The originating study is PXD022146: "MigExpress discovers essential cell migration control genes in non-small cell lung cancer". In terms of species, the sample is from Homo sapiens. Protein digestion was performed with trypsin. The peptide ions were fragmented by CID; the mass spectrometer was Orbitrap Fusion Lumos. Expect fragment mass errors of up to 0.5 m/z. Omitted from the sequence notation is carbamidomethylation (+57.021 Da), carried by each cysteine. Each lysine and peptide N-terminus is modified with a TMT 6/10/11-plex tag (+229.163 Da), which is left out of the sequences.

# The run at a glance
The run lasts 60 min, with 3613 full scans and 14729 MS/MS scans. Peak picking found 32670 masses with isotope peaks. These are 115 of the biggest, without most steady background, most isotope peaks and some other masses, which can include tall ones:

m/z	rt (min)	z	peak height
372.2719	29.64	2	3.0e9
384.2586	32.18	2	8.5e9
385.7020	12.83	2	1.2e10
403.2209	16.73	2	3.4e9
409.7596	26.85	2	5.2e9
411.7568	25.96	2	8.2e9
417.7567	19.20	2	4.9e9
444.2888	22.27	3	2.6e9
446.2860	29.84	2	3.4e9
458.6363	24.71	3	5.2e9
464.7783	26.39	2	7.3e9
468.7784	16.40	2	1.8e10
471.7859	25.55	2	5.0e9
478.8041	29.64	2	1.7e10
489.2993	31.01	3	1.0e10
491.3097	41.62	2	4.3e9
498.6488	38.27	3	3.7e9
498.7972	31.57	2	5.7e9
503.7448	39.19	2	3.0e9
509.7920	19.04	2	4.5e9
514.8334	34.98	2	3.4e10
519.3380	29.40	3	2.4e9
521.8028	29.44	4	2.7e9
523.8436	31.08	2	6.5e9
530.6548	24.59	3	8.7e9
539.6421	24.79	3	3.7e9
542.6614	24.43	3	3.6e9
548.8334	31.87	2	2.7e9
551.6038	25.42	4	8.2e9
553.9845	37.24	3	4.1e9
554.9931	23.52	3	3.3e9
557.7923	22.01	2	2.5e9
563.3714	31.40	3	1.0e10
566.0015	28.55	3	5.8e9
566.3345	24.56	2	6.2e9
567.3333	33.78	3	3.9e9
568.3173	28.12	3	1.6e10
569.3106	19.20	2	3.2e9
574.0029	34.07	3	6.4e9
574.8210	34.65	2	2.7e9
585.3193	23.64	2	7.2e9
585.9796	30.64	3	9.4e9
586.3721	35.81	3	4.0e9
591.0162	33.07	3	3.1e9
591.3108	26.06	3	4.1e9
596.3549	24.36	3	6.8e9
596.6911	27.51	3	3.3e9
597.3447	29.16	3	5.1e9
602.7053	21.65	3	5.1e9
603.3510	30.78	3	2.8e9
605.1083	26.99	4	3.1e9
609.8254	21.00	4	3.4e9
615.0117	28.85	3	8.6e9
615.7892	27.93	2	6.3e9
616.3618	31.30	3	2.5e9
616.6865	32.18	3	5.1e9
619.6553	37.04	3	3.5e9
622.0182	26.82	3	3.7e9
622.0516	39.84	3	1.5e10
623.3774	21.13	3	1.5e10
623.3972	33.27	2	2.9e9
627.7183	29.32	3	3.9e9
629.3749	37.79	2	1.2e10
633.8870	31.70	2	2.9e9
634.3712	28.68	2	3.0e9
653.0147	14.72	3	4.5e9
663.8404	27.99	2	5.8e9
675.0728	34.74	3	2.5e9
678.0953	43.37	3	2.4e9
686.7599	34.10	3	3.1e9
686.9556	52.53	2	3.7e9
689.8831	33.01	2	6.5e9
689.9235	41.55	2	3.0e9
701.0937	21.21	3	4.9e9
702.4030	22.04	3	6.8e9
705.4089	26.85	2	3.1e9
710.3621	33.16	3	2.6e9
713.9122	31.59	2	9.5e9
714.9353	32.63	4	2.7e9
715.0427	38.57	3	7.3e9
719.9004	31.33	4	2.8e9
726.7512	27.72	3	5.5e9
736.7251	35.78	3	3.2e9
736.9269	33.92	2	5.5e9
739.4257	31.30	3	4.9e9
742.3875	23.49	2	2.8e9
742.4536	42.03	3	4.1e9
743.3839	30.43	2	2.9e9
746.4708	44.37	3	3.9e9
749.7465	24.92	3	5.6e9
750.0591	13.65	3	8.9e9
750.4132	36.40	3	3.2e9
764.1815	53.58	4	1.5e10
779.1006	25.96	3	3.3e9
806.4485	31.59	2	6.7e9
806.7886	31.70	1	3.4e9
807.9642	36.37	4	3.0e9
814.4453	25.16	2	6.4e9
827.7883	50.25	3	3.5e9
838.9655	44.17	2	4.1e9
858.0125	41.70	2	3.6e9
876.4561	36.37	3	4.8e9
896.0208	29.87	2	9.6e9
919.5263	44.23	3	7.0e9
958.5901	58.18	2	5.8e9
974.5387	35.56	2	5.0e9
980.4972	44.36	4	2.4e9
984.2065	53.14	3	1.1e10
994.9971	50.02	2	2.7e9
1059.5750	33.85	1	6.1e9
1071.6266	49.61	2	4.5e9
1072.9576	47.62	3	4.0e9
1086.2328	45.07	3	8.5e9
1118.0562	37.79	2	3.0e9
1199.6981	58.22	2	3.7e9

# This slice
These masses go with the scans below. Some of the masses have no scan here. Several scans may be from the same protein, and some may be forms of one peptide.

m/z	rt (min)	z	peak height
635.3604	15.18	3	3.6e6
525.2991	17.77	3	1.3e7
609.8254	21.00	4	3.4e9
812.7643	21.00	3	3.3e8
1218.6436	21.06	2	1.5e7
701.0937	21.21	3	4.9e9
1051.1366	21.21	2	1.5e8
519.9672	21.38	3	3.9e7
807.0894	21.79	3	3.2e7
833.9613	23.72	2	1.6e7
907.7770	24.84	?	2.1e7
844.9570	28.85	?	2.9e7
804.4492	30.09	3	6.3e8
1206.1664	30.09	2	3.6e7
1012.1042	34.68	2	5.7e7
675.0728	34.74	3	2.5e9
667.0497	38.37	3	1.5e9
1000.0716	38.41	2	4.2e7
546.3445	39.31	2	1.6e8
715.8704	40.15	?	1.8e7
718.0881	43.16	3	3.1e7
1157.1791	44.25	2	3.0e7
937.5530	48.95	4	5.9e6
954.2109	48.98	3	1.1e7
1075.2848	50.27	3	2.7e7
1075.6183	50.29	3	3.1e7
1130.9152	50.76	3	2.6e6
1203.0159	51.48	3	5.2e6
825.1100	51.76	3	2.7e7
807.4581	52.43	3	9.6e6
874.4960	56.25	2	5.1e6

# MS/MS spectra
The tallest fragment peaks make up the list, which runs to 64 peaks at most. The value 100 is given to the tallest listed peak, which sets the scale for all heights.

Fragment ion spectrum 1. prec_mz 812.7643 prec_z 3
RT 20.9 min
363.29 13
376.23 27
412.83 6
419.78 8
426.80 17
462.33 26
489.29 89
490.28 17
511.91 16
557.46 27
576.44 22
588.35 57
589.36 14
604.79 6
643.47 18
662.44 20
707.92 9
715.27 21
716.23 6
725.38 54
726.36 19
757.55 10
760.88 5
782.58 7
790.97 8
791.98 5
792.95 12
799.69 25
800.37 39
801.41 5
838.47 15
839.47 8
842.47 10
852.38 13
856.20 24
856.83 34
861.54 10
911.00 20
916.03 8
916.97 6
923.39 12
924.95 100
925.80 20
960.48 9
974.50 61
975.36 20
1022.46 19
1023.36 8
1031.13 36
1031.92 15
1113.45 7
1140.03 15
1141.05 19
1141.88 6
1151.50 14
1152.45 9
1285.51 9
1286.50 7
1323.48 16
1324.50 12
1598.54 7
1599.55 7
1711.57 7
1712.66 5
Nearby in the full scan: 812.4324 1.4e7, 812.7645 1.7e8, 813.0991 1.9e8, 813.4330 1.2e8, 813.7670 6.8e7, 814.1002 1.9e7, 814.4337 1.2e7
Fragment assignments:
* 376.23 = y(1)
* 489.29 = y(2)
* 588.35 = y(3)
* 725.38 = y(4)
* 363.29 = y(4)(2+)
* 838.47 = y(5)
* 419.78 = y(5)(2+)
* 1113.45 = y(7)
* 557.46 = y(7)(2+)
* 1285.51 = y(9)
* 643.47 = y(9)(2+)
* 707.92 = y(10)(2+)
* 757.55 = y(11)(2+)
* 792.95 = y(12)(2+)
* 861.54 = y(13)(2+)
* 715.27 = b(4)
* 852.38 = b(5)
* 426.80 = b(5)(2+)
* 923.39 = b(6)
* 462.33 = b(6)(2+)
* 1022.46 = b(7)
* 511.91 = b(7)(2+)
* 1151.50 = b(8)
* 576.44 = b(8)(2+)
* 604.79 = b(9)(2+)
* 1323.48 = b(10)
* 662.44 = b(10)(2+)
* 1598.54 = b(12)
* 799.69 = b(12)(2+)
* 856.83 = b(13)(2+)
* 924.95 = b(14)(2+)
* 974.50 = b(15)(2+)
* 1031.13 = b(16)(2+)
* 790.97 = b(12)-H2O(2+)
* 916.03 = b(14)-H2O(2+)
* 490.28 = y(2) iso1
* 589.36 = y(3) iso1
* 716.23 = b(4) iso1
* 726.36 = y(4) iso1
* 839.47 = y(5) iso1
* 1023.36 = b(7) iso1
* 1152.45 = b(8) iso1
* 1286.50 = y(9) iso1
* 1324.50 = b(10) iso1
* 1599.55 = b(12) iso1
Possible peptides:
1) QQTQHAVEGDCDIHVLK [99%]

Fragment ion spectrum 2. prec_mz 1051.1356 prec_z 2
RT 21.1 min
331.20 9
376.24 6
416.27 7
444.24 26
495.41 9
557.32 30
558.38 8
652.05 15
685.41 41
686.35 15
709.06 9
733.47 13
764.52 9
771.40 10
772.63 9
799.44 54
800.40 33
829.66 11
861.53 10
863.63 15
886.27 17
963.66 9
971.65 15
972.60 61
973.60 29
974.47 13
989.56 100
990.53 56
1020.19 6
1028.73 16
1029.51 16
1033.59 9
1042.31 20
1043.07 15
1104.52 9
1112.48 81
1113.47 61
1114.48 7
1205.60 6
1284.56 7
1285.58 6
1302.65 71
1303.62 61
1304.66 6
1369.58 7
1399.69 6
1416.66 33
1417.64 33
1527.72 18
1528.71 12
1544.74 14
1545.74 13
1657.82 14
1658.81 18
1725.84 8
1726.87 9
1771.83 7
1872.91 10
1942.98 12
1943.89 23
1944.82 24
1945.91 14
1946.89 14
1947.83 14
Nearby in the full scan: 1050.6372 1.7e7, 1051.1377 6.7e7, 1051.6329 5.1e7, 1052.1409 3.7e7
Fragment assignments:
* 376.24 = y(1)
* 733.47 = y(2)
* 861.53 = y(3)
* 989.56 = y(4)
* 1104.52 = y(5)
* 1205.60 = y(6)
* 1302.65 = y(7)
* 652.05 = y(7)(2+)
* 1416.66 = y(8)
* 709.06 = y(8)(2+)
* 1544.74 = y(9)
* 1657.82 = y(10)
* 829.66 = y(10)(2+)
* 886.27 = y(11)(2+)
* 331.20 = b(1)
* 444.24 = b(2)
* 557.32 = b(3)
* 685.41 = b(4)
* 799.44 = b(5)
* 1112.48 = b(8)
* 1725.84 = b(11)
* 863.63 = b(11)(2+)
* 971.65 = y(4)-H2O
* 972.60 = y(4)-NH3
* 1284.56 = y(7)-H2O
* 1399.69 = y(8)-NH3
* 1527.72 = y(9)-NH3
* 416.27 = a(2)
* 771.40 = a(5)
* 1042.31 = p-H2O(2+)
* 558.38 = b(3) iso1
* 686.35 = b(4) iso1
* 800.40 = b(5) iso1
* 973.60 = y(4)-NH3 iso1
* 990.53 = y(4) iso1
* 1113.47 = b(8) iso1
* 1285.58 = y(7)-H2O iso1
* 1303.62 = y(7) iso1
* 1417.64 = y(8) iso1
* 1528.71 = y(9)-NH3 iso1
* 1545.74 = y(9) iso1
* 1726.87 = b(11) iso1
Possible peptides:
1) TIIQNPTDQQKK [99%]

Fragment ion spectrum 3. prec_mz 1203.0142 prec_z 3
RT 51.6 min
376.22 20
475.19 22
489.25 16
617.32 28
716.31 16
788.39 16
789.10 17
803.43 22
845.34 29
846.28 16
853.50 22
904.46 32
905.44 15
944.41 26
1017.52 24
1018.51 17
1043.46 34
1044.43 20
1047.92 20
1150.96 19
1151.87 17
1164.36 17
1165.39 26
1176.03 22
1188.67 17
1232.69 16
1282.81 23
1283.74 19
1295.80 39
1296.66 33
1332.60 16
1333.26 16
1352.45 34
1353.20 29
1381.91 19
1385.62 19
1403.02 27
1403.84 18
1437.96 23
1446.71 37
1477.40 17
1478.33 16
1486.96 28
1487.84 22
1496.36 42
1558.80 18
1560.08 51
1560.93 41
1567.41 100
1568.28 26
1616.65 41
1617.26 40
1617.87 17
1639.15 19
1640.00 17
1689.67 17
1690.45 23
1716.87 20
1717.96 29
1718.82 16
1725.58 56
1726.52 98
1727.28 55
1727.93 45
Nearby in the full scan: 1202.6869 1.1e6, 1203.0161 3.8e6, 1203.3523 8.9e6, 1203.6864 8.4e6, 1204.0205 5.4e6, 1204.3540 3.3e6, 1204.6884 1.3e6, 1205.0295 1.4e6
Fragment assignments:
* 376.22 = y(1)
* 489.25 = y(2)
* 617.32 = y(3)
* 803.43 = y(5)
* 904.46 = y(6)
* 1017.52 = y(7)
* 788.39 = y(10)(2+)
* 1047.92 = y(14)(2+)
* 1176.03 = y(16)(2+)
* 1232.69 = y(17)(2+)
* 1282.81 = y(18)(2+)
* 1332.60 = y(19)(2+)
* 1381.91 = y(20)(2+)
* 1639.15 = y(26)(2+)
* 475.19 = b(3)
* 845.34 = b(7)
* 944.41 = b(8)
* 1043.46 = b(9)
* 1385.62 = b(12)
* 1295.80 = b(20)(2+)
* 1352.45 = b(21)(2+)
* 1403.02 = b(22)(2+)
* 1560.08 = b(25)(2+)
* 1616.65 = b(26)(2+)
* 1486.96 = b(24)-H2O(2+)
* 716.31 = b(6) or y(4)
* 1446.71 = y(21)(2+) or b(23)(2+)
* 846.28 = b(7) iso1
* 905.44 = y(6) iso1
* 1018.51 = y(7) iso1
* 1044.43 = b(9) iso1
Possible peptides:
1) TGSPGSEVVTLQQFLEESNKLTSVQIK [99%]

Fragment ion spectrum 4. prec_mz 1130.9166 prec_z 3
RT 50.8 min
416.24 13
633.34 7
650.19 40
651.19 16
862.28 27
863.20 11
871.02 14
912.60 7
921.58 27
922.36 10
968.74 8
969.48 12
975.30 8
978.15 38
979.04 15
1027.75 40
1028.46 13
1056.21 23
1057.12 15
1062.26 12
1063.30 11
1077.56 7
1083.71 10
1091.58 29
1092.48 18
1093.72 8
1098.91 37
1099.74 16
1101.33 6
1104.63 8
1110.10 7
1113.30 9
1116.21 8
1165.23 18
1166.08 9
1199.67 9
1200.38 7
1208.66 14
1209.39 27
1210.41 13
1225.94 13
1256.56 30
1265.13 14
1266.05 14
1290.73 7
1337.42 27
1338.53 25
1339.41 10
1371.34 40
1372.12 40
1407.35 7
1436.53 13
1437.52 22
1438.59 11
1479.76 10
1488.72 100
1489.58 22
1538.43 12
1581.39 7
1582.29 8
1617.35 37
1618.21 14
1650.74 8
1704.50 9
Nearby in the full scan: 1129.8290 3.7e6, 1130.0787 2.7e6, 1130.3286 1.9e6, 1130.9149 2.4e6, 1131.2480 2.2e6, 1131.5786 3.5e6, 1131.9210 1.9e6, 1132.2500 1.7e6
Fragment assignments:
* 650.19 = y(5)
* 862.28 = y(7)
* 975.30 = y(8)
* 1062.26 = y(9)
* 1209.39 = y(10)
* 1337.42 = y(12)
* 1436.53 = y(13)
* 1650.74 = y(15)
* 1225.94 = y(21)(2+)
* 1488.72 = y(25)(2+)
* 416.24 = b(2)
* 871.02 = b(12)(2+)
* 921.58 = b(13)(2+)
* 978.15 = b(14)(2+)
* 1027.75 = b(15)(2+)
* 1056.21 = b(16)(2+)
* 1091.58 = b(17)(2+)
* 1165.23 = b(18)(2+)
* 1208.66 = b(19)(2+)
* 1265.13 = b(20)(2+)
* 1371.34 = b(22)(2+)
* 912.60 = b(13)-H2O(2+)
* 968.74 = b(14)-H2O(2+)
* 1199.67 = b(19)-H2O(2+)
* 1256.56 = b(20)-NH3(2+) or b(20)-H2O(2+)
* 651.19 = y(5) iso1
* 863.20 = y(7) iso1
* 1210.41 = y(10) iso1
* 1338.53 = y(12) iso1
Possible peptides:
1) SVPIWERAPWCETIVGAFSLPDQYSPR [99%]

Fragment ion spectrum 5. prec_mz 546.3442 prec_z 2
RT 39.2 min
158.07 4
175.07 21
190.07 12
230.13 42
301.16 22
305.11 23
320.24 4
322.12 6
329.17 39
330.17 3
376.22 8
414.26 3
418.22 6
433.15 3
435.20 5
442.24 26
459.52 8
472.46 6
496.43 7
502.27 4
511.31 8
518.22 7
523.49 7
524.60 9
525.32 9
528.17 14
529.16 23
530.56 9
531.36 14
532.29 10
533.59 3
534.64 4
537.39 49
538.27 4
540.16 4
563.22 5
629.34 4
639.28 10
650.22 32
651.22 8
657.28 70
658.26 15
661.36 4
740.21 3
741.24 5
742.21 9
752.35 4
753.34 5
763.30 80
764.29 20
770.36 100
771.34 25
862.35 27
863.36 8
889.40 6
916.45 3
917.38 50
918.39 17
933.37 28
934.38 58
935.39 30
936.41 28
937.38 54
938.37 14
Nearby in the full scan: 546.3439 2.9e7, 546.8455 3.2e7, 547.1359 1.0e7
Fragment assignments:
* 175.07 = y(1)
* 322.12 = y(2)
* 435.20 = y(3)
* 563.22 = y(4)
* 650.22 = y(5)
* 763.30 = y(6)
* 329.17 = b(1)
* 442.24 = b(2)
* 529.16 = b(3)
* 657.28 = b(4)
* 770.36 = b(5)
* 917.38 = b(6)
* 158.07 = y(1)-NH3
* 305.11 = y(2)-NH3
* 418.22 = y(3)-NH3
* 511.31 = b(3)-H2O
* 639.28 = b(4)-H2O
* 752.35 = b(5)-H2O
* 753.34 = b(5)-NH3
* 301.16 = a(1)
* 414.26 = a(2)
* 629.34 = a(4)
* 537.39 = p-H2O(2+)
* 651.22 = y(5) iso1
* 658.26 = b(4) iso1
* 764.29 = y(6) iso1
* 771.34 = b(5) iso1
* 918.39 = b(6) iso1
Possible peptides:
1) VLSQIFR [99%]

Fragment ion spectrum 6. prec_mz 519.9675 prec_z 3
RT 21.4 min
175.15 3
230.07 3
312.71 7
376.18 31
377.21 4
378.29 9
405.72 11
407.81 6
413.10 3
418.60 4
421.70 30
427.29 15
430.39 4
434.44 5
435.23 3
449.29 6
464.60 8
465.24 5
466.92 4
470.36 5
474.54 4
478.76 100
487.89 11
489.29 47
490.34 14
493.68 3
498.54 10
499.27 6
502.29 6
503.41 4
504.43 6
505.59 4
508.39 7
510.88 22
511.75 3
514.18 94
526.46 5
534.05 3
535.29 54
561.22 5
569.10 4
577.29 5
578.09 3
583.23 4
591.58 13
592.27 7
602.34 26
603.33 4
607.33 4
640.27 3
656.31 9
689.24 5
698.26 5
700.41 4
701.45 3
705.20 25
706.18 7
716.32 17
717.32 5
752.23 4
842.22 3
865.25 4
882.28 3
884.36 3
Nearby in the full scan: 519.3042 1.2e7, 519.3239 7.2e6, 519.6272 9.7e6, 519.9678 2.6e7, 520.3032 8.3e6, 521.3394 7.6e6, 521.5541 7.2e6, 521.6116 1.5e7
Fragment assignments:
* 376.18 = y(1)
* 489.29 = y(2)
* 602.34 = y(3)
* 716.32 = y(4)
* 427.29 = y(5)(2+)
* 607.33 = y(8)(2+)
* 577.29 = b(3)
* 705.20 = b(4)
* 842.22 = b(5)
* 421.70 = b(5)(2+)
* 478.76 = b(6)(2+)
* 535.29 = b(7)(2+)
* 591.58 = b(8)(2+)
* 514.18 = p-H2O(3+)
* 377.21 = y(1) iso1
* 490.34 = y(2) iso1
* 603.33 = y(3) iso1
* 706.18 = b(4) iso1
* 717.32 = y(4) iso1
Possible peptides:
1) DTMQHNLIK [99%]

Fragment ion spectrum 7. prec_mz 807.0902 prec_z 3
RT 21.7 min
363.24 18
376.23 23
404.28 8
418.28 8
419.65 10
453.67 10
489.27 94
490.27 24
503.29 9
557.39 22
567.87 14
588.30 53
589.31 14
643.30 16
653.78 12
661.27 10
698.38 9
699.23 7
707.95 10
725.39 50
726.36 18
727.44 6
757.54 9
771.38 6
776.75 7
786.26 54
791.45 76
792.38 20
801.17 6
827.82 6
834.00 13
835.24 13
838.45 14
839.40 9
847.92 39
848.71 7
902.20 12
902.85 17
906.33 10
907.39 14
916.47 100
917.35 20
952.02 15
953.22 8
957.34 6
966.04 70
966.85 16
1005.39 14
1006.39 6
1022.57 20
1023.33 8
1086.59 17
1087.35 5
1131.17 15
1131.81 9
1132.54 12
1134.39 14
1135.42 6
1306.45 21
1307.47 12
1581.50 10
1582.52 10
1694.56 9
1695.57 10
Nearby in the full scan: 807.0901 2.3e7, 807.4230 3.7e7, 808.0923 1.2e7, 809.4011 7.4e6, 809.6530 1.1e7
Fragment assignments:
* 376.23 = y(1)
* 489.27 = y(2)
* 588.30 = y(3)
* 725.39 = y(4)
* 363.24 = y(4)(2+)
* 838.45 = y(5)
* 419.65 = y(5)(2+)
* 557.39 = y(7)(2+)
* 643.30 = y(9)(2+)
* 707.95 = y(10)(2+)
* 757.54 = y(11)(2+)
* 698.38 = b(4)
* 418.28 = b(5)(2+)
* 906.33 = b(6)
* 453.67 = b(6)(2+)
* 1005.39 = b(7)
* 503.29 = b(7)(2+)
* 1134.39 = b(8)
* 567.87 = b(8)(2+)
* 1306.45 = b(10)
* 653.78 = b(10)(2+)
* 1581.50 = b(12)
* 791.45 = b(12)(2+)
* 1694.56 = b(13)
* 847.92 = b(13)(2+)
* 916.47 = b(14)(2+)
* 966.04 = b(15)(2+)
* 907.39 = b(14)-H2O(2+)
* 1022.57 = b(16)(2+) or y(16)-H2O(2+)
* 801.17 = p-H2O(3+)
* 490.27 = y(2) iso1
* 589.31 = y(3) iso1
* 726.36 = y(4) iso1
* 839.40 = y(5) iso1
* 1006.39 = b(7) iso1
* 1135.42 = b(8) iso1
* 1307.47 = b(10) iso1
* 1582.52 = b(12) iso1
* 1695.57 = b(13) iso1
Possible peptides:
1) QQTQ(-17.03)HAVEGDCDIHVLK [25%]
2) Q(-17.03)QTQHAVEGDCDIHVLK [25%]
3) QQ(-17.03)TQHAVEGDCDIHVLK [25%]

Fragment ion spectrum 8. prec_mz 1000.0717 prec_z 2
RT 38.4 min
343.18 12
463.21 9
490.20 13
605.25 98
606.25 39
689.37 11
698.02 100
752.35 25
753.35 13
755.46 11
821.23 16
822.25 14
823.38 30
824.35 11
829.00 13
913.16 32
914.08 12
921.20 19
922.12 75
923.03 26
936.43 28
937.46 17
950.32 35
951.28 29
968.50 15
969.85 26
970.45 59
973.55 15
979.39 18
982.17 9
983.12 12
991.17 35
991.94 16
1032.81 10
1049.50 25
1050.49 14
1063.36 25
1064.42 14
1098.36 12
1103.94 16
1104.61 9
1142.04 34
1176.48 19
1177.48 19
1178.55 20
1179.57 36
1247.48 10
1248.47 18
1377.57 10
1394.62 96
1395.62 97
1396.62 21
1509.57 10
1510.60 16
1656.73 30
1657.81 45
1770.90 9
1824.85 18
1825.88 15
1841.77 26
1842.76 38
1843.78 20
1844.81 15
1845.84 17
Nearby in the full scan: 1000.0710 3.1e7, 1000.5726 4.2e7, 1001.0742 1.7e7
Fragment assignments:
* 752.35 = y(4)
* 823.38 = y(5)
* 936.43 = y(6)
* 1049.50 = y(7)
* 1178.55 = y(8)
* 1394.62 = y(10)
* 698.02 = y(10)(2+)
* 1509.57 = y(11)
* 755.46 = y(11)(2+)
* 1656.73 = y(12)
* 829.00 = y(12)(2+)
* 343.18 = b(1)
* 490.20 = b(2)
* 605.25 = b(3)
* 821.23 = b(5)
* 950.32 = b(6)
* 1063.36 = b(7)
* 1176.48 = b(8)
* 1247.48 = b(9)
* 1824.85 = b(12)
* 913.16 = b(12)(2+)
* 1377.57 = y(10)-NH3
* 991.17 = p-H2O(2+)
* 606.25 = b(3) iso1
* 753.35 = y(4) iso1
* 824.35 = y(5) iso1
* 937.46 = y(6) iso1
* 1050.49 = y(7) iso1
* 1064.42 = b(7) iso1
* 1395.62 = y(10) iso1
* 1825.88 = b(12) iso1
Possible peptides:
1) IFDSEEILAGYKR [99%]

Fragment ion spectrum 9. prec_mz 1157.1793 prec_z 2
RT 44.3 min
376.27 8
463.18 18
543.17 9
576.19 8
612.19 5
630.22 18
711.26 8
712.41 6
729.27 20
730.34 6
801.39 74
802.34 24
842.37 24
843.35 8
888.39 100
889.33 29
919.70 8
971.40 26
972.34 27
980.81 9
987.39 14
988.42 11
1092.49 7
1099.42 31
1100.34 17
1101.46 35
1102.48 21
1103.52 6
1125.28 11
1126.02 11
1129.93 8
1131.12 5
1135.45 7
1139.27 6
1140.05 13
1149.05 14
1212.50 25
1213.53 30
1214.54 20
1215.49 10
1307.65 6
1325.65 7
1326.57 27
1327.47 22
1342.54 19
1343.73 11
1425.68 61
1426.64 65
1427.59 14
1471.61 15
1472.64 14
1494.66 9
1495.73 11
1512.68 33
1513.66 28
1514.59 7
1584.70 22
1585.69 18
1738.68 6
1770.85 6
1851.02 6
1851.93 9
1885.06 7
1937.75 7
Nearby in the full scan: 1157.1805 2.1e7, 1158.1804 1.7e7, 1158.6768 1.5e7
Fragment assignments:
* 376.27 = y(1)
* 463.18 = y(2)
* 576.19 = y(3)
* 801.39 = y(5)
* 888.39 = y(6)
* 987.39 = y(7)
* 1101.46 = y(8)
* 1214.54 = y(9)
* 1342.54 = y(10)
* 1471.61 = y(11)
* 1584.70 = y(12)
* 1770.85 = y(14)
* 543.17 = b(3)
* 630.22 = b(4)
* 729.27 = b(5)
* 842.37 = b(6)
* 971.40 = b(7)
* 1099.42 = b(8)
* 1212.50 = b(9)
* 1326.57 = b(10)
* 1425.68 = b(11)
* 1512.68 = b(12)
* 1851.02 = b(15)
* 1325.65 = y(10)-NH3
* 612.19 = b(4)-H2O
* 711.26 = b(5)-H2O
* 1494.66 = b(12)-H2O
* 1495.73 = b(12)-NH3
* 1149.05 = p-NH3(2+)
* 730.34 = b(5) iso1
* 802.34 = y(5) iso1
* 843.35 = b(6) iso1
* 889.33 = y(6) iso1
* 988.42 = y(7) iso1
* 1100.34 = b(8) iso1
* 1102.48 = y(8) iso1
* 1215.49 = y(9) iso1
* 1327.47 = b(10) iso1
* 1343.73 = y(10) iso1
* 1426.64 = b(11) iso1
* 1472.64 = y(11) iso1
* 1513.66 = b(12) iso1
* 1585.69 = y(12) iso1
* 1851.93 = b(15) iso1
Possible peptides:
1) AELSVLEQLNVSPQISK [99%]

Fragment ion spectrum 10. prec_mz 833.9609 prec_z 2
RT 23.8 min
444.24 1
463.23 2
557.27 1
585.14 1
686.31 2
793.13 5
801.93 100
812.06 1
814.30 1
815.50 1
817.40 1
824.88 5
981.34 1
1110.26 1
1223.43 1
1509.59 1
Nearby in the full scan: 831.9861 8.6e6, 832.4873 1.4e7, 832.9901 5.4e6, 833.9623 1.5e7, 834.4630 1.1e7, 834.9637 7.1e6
Fragment assignments:
* 463.23 = y(2)
* 444.24 = b(2)
* 557.27 = b(3)
* 686.31 = b(4)
* 814.30 = b(5)
* 824.88 = p-H2O(2+)
Possible peptides:
1) TLLEQNM(+15.99)ESK [90%]

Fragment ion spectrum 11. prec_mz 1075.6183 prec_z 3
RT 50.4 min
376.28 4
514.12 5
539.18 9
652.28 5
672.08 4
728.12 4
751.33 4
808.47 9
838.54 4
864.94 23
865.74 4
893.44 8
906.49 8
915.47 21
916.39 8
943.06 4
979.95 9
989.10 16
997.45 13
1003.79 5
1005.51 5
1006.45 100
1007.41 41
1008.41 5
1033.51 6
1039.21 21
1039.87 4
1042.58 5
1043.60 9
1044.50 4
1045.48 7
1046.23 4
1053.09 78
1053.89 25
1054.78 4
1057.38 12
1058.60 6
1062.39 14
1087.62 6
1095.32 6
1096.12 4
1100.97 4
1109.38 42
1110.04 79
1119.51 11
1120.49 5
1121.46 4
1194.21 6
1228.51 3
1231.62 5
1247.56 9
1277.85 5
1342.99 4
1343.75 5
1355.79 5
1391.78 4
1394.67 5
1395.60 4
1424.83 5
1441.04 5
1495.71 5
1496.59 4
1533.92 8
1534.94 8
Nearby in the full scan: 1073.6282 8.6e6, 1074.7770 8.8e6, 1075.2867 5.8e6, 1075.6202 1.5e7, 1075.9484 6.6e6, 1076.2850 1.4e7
Fragment assignments:
* 539.18 = y(2)
* 652.28 = y(3)
* 751.33 = y(4)
* 838.54 = y(5)
* 1006.45 = y(7)
* 1119.51 = y(8)
* 1247.56 = y(9)
* 1394.67 = y(10)
* 1495.71 = y(11)
* 1355.79 = y(19)(2+)
* 514.12 = b(3)
* 808.47 = b(10)(2+)
* 864.94 = b(11)(2+)
* 915.47 = b(12)(2+)
* 989.10 = b(13)(2+)
* 1053.09 = b(14)(2+)
* 1110.04 = b(15)(2+)
* 1424.83 = b(21)(2+)
* 1062.39 = y(16)-H2O(2+)
* 906.49 = b(12)-H2O(2+)
* 979.95 = b(13)-H2O(2+)
* 1007.41 = y(7) iso1
* 1120.49 = y(8) iso1
* 1395.60 = y(10) iso1
* 1496.59 = y(11) iso1
Possible peptides:
1) NVAPNKEMLCITFQIPASVLYK with an M+1 precursor [99%]

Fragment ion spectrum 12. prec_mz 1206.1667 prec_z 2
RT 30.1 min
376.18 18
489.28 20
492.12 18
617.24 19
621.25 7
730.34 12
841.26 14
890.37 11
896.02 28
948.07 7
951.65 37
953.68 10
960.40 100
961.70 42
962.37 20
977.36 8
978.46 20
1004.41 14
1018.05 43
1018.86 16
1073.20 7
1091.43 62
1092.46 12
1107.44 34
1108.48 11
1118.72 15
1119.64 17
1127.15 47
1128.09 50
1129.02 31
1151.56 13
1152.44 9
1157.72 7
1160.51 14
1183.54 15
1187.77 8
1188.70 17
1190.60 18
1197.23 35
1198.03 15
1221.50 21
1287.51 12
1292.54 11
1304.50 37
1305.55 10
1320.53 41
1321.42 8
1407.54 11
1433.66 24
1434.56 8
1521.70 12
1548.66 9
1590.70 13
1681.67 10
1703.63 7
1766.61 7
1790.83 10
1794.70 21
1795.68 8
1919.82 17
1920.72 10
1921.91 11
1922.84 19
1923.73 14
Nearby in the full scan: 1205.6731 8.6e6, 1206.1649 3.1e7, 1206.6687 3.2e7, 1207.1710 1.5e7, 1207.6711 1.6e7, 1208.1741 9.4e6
Fragment assignments:
* 376.18 = y(1)
* 489.28 = y(2)
* 617.24 = y(3)
* 730.34 = y(4)
* 890.37 = y(5)
* 1004.41 = y(6)
* 1091.43 = y(7)
* 1190.60 = y(8)
* 1304.50 = y(9)
* 1433.66 = y(10)
* 1790.83 = y(11)
* 896.02 = y(11)(2+)
* 1919.82 = y(12)
* 1018.05 = y(13)(2+)
* 492.12 = b(2)
* 621.25 = b(3)
* 978.46 = b(4)
* 1107.44 = b(5)
* 1221.50 = b(6)
* 1320.53 = b(7)
* 1407.54 = b(8)
* 1521.70 = b(9)
* 1681.67 = b(10)
* 841.26 = b(10)(2+)
* 1794.70 = b(11)
* 1922.84 = b(12)
* 961.70 = b(12)(2+)
* 1287.51 = y(9)-NH3
* 1292.54 = a(7)
* 960.40 = b(4)-H2O or y(12)(2+)
* 1197.23 = p-H2O(2+)
* 1092.46 = y(7) iso1
* 1108.48 = b(5) iso1
* 1305.55 = y(9) iso1
* 1321.42 = b(7) iso1
* 1434.56 = y(10) iso1
* 1795.68 = b(11) iso1
* 1920.72 = y(12) iso1
* 1923.73 = b(12) iso1
Possible peptides:
1) FDEKENVSNCIQLK [99%]

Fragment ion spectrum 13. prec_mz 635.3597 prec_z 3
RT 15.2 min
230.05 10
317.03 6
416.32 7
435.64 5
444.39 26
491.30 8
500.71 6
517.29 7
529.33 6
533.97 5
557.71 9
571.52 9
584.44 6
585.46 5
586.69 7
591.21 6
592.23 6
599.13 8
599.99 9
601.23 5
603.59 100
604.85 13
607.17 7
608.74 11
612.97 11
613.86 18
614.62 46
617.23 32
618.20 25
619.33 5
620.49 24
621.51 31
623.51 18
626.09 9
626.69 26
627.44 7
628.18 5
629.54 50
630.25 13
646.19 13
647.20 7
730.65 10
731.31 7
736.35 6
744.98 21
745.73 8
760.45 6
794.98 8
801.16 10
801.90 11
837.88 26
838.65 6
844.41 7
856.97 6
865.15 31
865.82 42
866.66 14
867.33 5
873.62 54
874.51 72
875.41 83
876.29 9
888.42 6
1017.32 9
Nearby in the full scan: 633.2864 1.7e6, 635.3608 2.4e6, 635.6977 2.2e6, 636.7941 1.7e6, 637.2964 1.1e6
Fragment assignments:
* 630.25 = y(8)(2+)
* 317.03 = b(1)
* 517.29 = b(3)
* 646.19 = b(4)
* 760.45 = b(5)
* 888.42 = b(6)
* 1017.32 = b(7)
* 801.90 = b(10)(2+)
* 865.82 = b(11)(2+)
* 744.98 = y(10)(2+) or b(9)(2+)
* 629.54 = p-H2O(3+)
Possible peptides:
1) SVTENQENKLQR [99%]

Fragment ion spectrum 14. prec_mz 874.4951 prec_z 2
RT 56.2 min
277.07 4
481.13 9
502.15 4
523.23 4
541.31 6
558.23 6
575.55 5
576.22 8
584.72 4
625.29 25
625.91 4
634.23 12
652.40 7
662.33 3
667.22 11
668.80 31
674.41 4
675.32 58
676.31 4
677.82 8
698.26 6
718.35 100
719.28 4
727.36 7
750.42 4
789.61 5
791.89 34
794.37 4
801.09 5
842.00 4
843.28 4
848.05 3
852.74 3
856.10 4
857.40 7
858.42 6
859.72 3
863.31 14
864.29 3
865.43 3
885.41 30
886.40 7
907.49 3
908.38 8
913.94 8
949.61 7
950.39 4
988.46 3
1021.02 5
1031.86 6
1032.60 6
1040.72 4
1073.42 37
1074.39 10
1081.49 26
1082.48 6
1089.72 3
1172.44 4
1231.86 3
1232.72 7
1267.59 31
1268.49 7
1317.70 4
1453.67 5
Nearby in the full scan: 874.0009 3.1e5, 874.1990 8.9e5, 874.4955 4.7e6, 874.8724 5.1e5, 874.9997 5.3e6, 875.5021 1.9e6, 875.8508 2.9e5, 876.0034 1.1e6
Fragment assignments:
* 481.13 = y(4)
* 667.22 = y(6)
* 863.31 = y(8)
* 1073.42 = y(10)
* 1172.44 = y(11)
* 576.22 = b(3)
* 675.32 = b(4)
* 885.41 = b(6)
* 1081.49 = b(8)
* 1267.59 = b(10)
* 1453.67 = b(12)
* 277.07 = y(2)-H2O
* 558.23 = b(3)-H2O
* 857.40 = a(6)
* 676.31 = b(4) iso1
* 864.29 = y(8) iso1
* 886.40 = b(6) iso1
* 1074.39 = y(10) iso1
* 1082.48 = b(8) iso1
* 1268.49 = b(10) iso1
Possible peptides:
1) AQFVPLPVSVSVEF [80%]

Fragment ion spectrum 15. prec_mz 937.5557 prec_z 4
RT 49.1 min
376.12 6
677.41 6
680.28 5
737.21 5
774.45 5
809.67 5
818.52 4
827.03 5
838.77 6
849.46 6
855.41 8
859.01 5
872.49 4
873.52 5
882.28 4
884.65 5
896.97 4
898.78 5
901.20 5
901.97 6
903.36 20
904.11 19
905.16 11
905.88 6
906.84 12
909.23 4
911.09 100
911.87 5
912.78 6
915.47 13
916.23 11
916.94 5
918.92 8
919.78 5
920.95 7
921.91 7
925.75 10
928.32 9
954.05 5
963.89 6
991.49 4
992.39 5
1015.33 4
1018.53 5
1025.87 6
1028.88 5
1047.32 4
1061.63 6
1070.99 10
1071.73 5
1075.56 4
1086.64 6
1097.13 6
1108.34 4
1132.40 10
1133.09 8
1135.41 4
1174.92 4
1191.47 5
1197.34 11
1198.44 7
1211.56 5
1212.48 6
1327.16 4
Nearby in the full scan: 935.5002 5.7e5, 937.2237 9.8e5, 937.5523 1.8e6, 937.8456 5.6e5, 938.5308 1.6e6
Fragment assignments: no ion series assigned
Possible peptides: none found

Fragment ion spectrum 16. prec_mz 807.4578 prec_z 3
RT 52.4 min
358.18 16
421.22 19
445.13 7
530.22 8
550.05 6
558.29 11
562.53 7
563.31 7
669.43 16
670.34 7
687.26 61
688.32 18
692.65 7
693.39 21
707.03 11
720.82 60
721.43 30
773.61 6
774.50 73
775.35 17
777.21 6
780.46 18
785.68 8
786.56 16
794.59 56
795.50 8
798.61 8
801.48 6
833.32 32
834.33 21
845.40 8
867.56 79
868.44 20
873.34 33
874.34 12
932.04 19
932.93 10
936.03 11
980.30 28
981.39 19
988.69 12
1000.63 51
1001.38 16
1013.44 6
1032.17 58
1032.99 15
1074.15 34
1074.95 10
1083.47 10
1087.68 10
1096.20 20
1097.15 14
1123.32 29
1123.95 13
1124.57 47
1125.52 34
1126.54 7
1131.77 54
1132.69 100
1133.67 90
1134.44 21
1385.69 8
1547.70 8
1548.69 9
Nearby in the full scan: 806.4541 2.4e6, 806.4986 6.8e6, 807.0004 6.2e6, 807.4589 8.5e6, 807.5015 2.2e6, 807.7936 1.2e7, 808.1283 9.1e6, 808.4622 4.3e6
Fragment assignments:
* 421.22 = y(3)
* 550.05 = y(4)
* 833.32 = y(6)
* 980.30 = y(7)
* 669.43 = y(8)(2+)
* 1547.70 = y(10)
* 774.50 = y(10)(2+)
* 867.56 = y(11)(2+)
* 932.04 = y(12)(2+)
* 988.69 = y(13)(2+)
* 1032.17 = y(14)(2+)
* 358.18 = b(1)
* 445.13 = b(2)
* 558.29 = b(3)
* 687.26 = b(4)
* 873.34 = b(5)
* 1083.47 = b(7)
* 720.82 = b(8)(2+)
* 794.59 = b(9)(2+)
* 936.03 = b(11)(2+)
* 1000.63 = b(12)(2+)
* 1074.15 = b(13)(2+)
* 1123.95 = b(14)(2+)
* 530.22 = a(3)
* 845.40 = a(5)
* 801.48 = p-H2O(3+)
* 688.32 = b(4) iso1
* 834.33 = y(6) iso1
* 874.34 = b(5) iso1
* 981.39 = y(7) iso1
* 1548.69 = y(10) iso1
Possible peptides:
1) QSIEWPLKFPWEFVR [99%]

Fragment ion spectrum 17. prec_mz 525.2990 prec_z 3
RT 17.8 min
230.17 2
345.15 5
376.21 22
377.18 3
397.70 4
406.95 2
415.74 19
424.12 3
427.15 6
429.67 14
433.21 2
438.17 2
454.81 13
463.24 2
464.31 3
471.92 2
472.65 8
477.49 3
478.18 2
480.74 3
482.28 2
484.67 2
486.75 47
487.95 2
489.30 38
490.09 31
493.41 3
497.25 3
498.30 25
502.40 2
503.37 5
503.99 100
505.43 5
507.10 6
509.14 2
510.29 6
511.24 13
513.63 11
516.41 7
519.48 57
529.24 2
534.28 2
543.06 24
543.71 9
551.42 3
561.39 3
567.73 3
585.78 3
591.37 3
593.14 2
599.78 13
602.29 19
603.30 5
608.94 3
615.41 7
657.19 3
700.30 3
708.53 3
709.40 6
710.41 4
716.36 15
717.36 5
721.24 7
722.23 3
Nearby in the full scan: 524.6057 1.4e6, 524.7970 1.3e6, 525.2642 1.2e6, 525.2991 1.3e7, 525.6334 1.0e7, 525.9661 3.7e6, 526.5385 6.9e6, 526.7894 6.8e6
Relative to scan 6, this peptide measures about 15.99 Da heavier. The peaks in common include that scan's y(1), y(2), y(3), y(4) and y(5)(2+). Shifted by that mass, divided by the ion's charge: that scan's b(4) to 721.24, b(5)(2+) to 429.67, b(6)(2+) to 486.75, b(7)(2+) to 543.06, b(8)(2+) to 599.78.
Fragment assignments:
* 376.21 = y(1)
* 489.30 = y(2)
* 602.29 = y(3)
* 716.36 = y(4)
* 427.15 = y(5)(2+)
* 345.15 = b(1)
* 721.24 = b(4)
* 429.67 = b(5)(2+)
* 486.75 = b(6)(2+)
* 543.06 = b(7)(2+)
* 599.78 = b(8)(2+)
* 519.48 = p-H2O(3+)
* 377.18 = y(1) iso1
* 603.30 = y(3) iso1
* 717.36 = y(4) iso1
* 722.23 = b(4) iso1
Possible peptides:
1) DTM(+15.99)QHNLIK [99%]

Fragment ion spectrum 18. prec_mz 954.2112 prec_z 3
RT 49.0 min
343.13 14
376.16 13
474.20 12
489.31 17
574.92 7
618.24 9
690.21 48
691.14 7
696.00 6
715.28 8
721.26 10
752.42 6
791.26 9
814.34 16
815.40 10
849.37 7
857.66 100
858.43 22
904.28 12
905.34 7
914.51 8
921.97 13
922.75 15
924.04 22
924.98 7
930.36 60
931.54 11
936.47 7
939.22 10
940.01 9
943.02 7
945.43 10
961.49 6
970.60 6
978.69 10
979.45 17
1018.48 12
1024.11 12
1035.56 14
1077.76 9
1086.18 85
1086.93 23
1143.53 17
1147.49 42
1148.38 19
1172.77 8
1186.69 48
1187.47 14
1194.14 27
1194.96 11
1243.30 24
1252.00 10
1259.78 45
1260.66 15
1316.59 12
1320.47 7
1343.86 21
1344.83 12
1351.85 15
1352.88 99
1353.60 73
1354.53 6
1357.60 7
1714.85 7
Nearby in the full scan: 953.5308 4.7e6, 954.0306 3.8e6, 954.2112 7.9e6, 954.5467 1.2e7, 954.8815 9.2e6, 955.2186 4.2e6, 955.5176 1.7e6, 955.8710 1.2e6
Fragment assignments:
* 376.16 = y(1)
* 489.31 = y(2)
* 618.24 = y(3)
* 814.34 = y(5)
* 961.49 = y(6)
* 696.00 = y(9)(2+)
* 752.42 = y(10)(2+)
* 857.66 = y(12)(2+)
* 921.97 = y(13)(2+)
* 979.45 = y(14)(2+)
* 1035.56 = y(15)(2+)
* 1086.18 = y(16)(2+)
* 1143.53 = y(17)(2+)
* 1194.14 = y(18)(2+)
* 1259.78 = y(19)(2+)
* 343.13 = b(1)
* 474.20 = b(2)
* 690.21 = b(4)
* 791.26 = b(5)
* 904.28 = b(6)
* 1018.48 = b(7)
* 1147.49 = b(8)
* 1357.60 = b(10)
* 1024.11 = b(15)(2+)
* 1186.69 = b(18)(2+)
* 1243.30 = b(19)(2+)
* 691.14 = b(4) iso1
* 815.40 = y(5) iso1
* 905.34 = b(6) iso1
* 1148.38 = b(8) iso1
Possible peptides:
1) LMTDTINEPILLCRFPVEIK [99%]

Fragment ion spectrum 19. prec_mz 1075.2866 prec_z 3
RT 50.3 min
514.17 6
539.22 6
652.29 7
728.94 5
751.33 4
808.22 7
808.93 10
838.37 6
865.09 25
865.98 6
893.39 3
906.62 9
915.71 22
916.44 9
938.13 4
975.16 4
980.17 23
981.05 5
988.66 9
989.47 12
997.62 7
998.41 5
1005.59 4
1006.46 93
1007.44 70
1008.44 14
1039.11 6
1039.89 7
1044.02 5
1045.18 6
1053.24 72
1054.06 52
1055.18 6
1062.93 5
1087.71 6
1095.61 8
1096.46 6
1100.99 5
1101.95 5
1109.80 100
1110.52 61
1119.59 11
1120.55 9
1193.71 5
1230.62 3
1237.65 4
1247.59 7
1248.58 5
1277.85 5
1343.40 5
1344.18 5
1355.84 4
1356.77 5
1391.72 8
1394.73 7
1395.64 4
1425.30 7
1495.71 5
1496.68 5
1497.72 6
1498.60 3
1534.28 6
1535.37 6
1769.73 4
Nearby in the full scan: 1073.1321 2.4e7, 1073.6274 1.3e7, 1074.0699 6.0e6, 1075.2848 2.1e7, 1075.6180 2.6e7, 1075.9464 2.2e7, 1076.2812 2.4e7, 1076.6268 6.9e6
Fragment assignments:
* 539.22 = y(2)
* 652.29 = y(3)
* 751.33 = y(4)
* 838.37 = y(5)
* 1006.46 = y(7)
* 1119.59 = y(8)
* 1247.59 = y(9)
* 1394.73 = y(10)
* 1495.71 = y(11)
* 1355.84 = y(19)(2+)
* 514.17 = b(3)
* 808.93 = b(10)(2+)
* 865.09 = b(11)(2+)
* 915.71 = b(12)(2+)
* 1053.24 = b(14)(2+)
* 1109.80 = b(15)(2+)
* 1230.62 = y(9)-NH3
* 906.62 = b(12)-H2O(2+)
* 980.17 = b(13)-H2O(2+)
* 1044.02 = b(14)-H2O(2+)
* 988.66 = b(13)(2+) or y(7)-H2O
* 1007.44 = y(7) iso1
* 1120.55 = y(8) iso1
* 1248.58 = y(9) iso1
* 1395.64 = y(10) iso1
* 1496.68 = y(11) iso1
Possible peptides:
1) NVAPNKEMLCITFQIPASVLYK [99%]

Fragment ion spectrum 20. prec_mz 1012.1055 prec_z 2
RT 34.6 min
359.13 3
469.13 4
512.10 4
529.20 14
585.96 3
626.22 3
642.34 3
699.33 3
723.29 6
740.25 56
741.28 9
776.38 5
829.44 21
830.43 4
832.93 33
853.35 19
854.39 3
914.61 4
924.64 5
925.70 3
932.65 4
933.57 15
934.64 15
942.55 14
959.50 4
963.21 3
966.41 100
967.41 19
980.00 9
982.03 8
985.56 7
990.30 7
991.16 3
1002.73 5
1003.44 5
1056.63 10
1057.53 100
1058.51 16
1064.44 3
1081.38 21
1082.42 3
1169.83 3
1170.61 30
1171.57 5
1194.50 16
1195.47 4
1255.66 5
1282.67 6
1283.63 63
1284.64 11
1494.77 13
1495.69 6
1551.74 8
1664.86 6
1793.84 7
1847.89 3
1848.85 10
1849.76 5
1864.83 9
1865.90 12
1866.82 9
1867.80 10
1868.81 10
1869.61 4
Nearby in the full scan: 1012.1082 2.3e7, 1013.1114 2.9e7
Fragment assignments:
* 529.20 = y(4)
* 740.25 = y(6)
* 853.35 = y(7)
* 966.41 = y(8)
* 1081.38 = y(9)
* 1194.50 = y(10)
* 1551.74 = y(11)
* 776.38 = y(11)(2+)
* 1664.86 = y(12)
* 832.93 = y(12)(2+)
* 359.13 = b(1)
* 829.44 = b(3)
* 942.55 = b(4)
* 1057.53 = b(5)
* 1170.61 = b(6)
* 1283.63 = b(7)
* 642.34 = b(7)(2+)
* 1494.77 = b(9)
* 1848.85 = b(12)
* 512.10 = y(4)-NH3
* 626.22 = y(5)-NH3
* 723.29 = y(6)-NH3
* 1064.44 = y(9)-NH3
* 924.64 = b(4)-H2O
* 914.61 = a(4)
* 1255.66 = a(7)
* 741.28 = y(6) iso1
* 830.43 = b(3) iso1
* 854.39 = y(7) iso1
* 925.70 = b(4)-H2O iso1
* 967.41 = y(8) iso1
* 1058.51 = b(5) iso1
* 1082.42 = y(9) iso1
* 1171.57 = b(6) iso1
* 1195.47 = y(10) iso1
* 1284.64 = b(7) iso1
* 1495.69 = b(9) iso1
* 1849.76 = b(12) iso1
Possible peptides:
1) ELKIDIIPNPQER [99%]

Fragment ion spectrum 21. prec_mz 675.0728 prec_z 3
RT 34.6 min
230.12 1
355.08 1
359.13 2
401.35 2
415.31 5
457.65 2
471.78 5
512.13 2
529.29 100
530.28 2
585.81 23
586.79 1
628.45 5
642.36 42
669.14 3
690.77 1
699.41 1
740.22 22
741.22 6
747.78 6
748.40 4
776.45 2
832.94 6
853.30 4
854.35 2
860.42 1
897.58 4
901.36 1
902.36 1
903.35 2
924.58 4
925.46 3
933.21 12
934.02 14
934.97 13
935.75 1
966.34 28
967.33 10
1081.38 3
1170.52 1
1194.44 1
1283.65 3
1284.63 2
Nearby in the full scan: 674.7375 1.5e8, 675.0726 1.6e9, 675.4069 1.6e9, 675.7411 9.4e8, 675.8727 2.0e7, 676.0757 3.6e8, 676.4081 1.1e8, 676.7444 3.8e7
Same neutral mass as scan 20, in a different charge state and at about the same time. Shared peaks include scan 20's b(7), b(7)(2+), y(6), y(7), y(8), y(9), y(11)(2+) and y(12)(2+).
Fragment assignments:
* 740.22 = y(6)
* 853.30 = y(7)
* 966.34 = y(8)
* 1081.38 = y(9)
* 776.45 = y(11)(2+)
* 832.94 = y(12)(2+)
* 359.13 = b(1)
* 415.31 = b(3)(2+)
* 471.78 = b(4)(2+)
* 585.81 = b(6)(2+)
* 1283.65 = b(7)
* 642.36 = b(7)(2+)
* 747.78 = b(9)(2+)
* 924.58 = b(4)-H2O
* 529.29 = y(4) or b(5)(2+)
* 669.14 = p-H2O(3+)
* 741.22 = y(6) iso1
* 854.35 = y(7) iso1
* 967.33 = y(8) iso1
* 1284.63 = b(7) iso1
Possible peptides:
1) ELKIDIIPNPQER [99%]

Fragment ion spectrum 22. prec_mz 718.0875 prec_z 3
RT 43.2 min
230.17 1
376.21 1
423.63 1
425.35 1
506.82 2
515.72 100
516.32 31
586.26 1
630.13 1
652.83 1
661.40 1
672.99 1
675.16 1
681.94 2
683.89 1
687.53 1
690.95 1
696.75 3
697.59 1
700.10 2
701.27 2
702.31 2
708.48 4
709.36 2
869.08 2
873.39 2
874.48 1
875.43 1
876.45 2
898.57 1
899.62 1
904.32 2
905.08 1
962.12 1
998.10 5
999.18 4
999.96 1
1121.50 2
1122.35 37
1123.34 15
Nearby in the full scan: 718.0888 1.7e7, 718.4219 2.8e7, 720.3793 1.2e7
Fragment assignments:
* 515.72 = y(5)(2+)
* 869.08 = y(10)(2+)
* 708.48 = b(3)
* 1122.35 = b(6)
* 709.36 = b(3) iso1
* 1123.34 = b(6) iso1
Possible peptides:
1) WYEWLDPSIKK [99%]

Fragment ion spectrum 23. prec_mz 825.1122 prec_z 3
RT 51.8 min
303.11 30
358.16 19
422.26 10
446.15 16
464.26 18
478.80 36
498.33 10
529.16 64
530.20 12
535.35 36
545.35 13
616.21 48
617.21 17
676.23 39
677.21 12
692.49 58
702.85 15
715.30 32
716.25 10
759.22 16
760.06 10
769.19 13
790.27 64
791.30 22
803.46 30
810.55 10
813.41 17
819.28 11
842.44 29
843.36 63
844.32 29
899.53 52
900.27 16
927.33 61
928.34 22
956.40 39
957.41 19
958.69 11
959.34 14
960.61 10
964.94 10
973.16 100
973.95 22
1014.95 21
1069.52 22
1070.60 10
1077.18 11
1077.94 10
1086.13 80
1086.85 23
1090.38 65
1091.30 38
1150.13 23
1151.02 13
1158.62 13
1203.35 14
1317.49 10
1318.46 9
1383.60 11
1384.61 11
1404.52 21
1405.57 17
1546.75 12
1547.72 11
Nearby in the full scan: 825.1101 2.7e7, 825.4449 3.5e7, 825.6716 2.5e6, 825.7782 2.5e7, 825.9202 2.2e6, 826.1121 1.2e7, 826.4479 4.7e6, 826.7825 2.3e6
Fragment assignments:
* 303.11 = y(2)
* 529.16 = y(4)
* 676.23 = y(5)
* 790.27 = y(6)
* 927.33 = y(7)
* 464.26 = y(7)(2+)
* 1090.38 = y(8)
* 1203.35 = y(9)
* 1317.49 = y(10)
* 1404.52 = y(11)
* 702.85 = y(11)(2+)
* 759.22 = y(12)(2+)
* 964.94 = y(16)(2+)
* 1014.95 = y(17)(2+)
* 446.15 = b(2)
* 545.35 = b(3)
* 616.21 = b(4)
* 715.30 = b(5)
* 843.36 = b(6)
* 422.26 = b(6)(2+)
* 956.40 = b(7)
* 478.80 = b(7)(2+)
* 1069.52 = b(8)
* 535.35 = b(8)(2+)
* 1383.60 = b(11)
* 692.49 = b(11)(2+)
* 1546.75 = b(12)
* 842.44 = b(13)(2+)
* 899.53 = b(14)(2+)
* 973.16 = b(15)(2+)
* 1086.13 = b(17)(2+)
* 1150.13 = b(18)(2+)
* 1077.18 = b(17)-H2O(2+)
* 819.28 = p-H2O(3+)
* 530.20 = y(4) iso1
* 617.21 = b(4) iso1
* 677.21 = y(5) iso1
* 716.25 = b(5) iso1
* 791.30 = y(6) iso1
* 844.32 = b(6) iso1
* 928.34 = y(7) iso1
* 957.41 = b(7) iso1
* 1070.60 = b(8) iso1
* 1091.30 = y(8) iso1
* 1318.46 = y(10) iso1
* 1384.61 = b(11) iso1
* 1405.57 = y(11) iso1
* 1547.72 = b(12) iso1
Possible peptides:
1) TDVAVQIISNIYHNFPEQR [99%]

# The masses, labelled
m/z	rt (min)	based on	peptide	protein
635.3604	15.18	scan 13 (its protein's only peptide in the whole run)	SVTENQENKLQR	MED17 (rests on one peptide)
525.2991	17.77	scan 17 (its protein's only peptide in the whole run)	DTM(+15.99)QHNLIK	BRCA1 (rests on one peptide)
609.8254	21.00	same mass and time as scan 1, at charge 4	QQTQHAVEGDCDIHVLK	AHSG of Bos taurus, a contaminant
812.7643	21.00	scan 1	QQTQHAVEGDCDIHVLK	AHSG of Bos taurus, a contaminant
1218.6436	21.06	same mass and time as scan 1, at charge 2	QQTQHAVEGDCDIHVLK	AHSG of Bos taurus, a contaminant
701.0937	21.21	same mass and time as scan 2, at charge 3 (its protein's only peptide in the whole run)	TIIQNPTDQQKK	PA2G4 (rests on one peptide)
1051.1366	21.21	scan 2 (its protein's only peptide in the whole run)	TIIQNPTDQQKK	PA2G4 (rests on one peptide)
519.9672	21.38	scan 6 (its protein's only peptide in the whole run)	DTMQHNLIK	BRCA1 (rests on one peptide)
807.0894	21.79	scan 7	QQTQ(-17.03)HAVEGDCDIHVLK (only a guess)	AHSG of Bos taurus, a contaminant, if the peptide is right
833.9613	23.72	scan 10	TLLEQNM(+15.99)ESK	CCDC88A
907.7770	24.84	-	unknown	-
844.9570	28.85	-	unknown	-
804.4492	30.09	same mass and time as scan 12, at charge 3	FDEKENVSNCIQLK	MCTS1
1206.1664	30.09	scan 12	FDEKENVSNCIQLK	MCTS1
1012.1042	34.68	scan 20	ELKIDIIPNPQER	HSP90AB1 (or a close relative)
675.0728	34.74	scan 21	ELKIDIIPNPQER	HSP90AB1 (or a close relative)
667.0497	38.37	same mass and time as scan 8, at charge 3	IFDSEEILAGYKR	NARS1
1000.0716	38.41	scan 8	IFDSEEILAGYKR	NARS1
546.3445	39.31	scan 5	VLSQIFR	AFG2B
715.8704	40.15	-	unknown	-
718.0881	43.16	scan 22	WYEWLDPSIKK	CDC5L
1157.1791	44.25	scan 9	AELSVLEQLNVSPQISK	TRMT5
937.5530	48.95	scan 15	unknown	-
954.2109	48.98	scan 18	LMTDTINEPILLCRFPVEIK	NARS1
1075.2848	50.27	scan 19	NVAPNKEMLCITFQIPASVLYK	TRMT5
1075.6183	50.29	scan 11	NVAPNKEMLCITFQIPASVLYK with an M+1 precursor	TRMT5
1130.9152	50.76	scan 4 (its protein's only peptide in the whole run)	SVPIWERAPWCETIVGAFSLPDQYSPR	SULT2B1 (rests on one peptide)
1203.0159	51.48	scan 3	TGSPGSEVVTLQQFLEESNKLTSVQIK	CCDC88A
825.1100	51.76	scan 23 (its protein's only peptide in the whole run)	TDVAVQIISNIYHNFPEQR	AQR (rests on one peptide)
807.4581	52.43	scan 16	QSIEWPLKFPWEFVR	AFG2B
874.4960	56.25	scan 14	AQFVPLPVSVSVEF (uncertain)	AHSG of Bos taurus, a contaminant, if the peptide is right

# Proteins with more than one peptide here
- Scans 3 and 10: 2 peptides of Girdin (CCDC88A, Q3V6T2). These scans cover residues 1340-1349 and 1673-1699 of its 1871 residues.
- Scans 5 and 16: 2 peptides of ATPase family gene 2 protein homolog B (AFG2B, Q9BVQ7). These scans cover residues 478-492 and 545-551 of its 753 residues.
- Scans 8 and 18: 2 peptides of Asparagine--tRNA ligase, cytoplasmic (NARS1, O43776). These scans cover residues 426-445 and 479-491 of its 548 residues.
- Scans 9, 11 and 19: 2 peptides of tRNA (guanine(37)-N(1))-methyltransferase (TRMT5, Q32P41). These scans cover residues 154-170 and 454-475 of its 509 residues.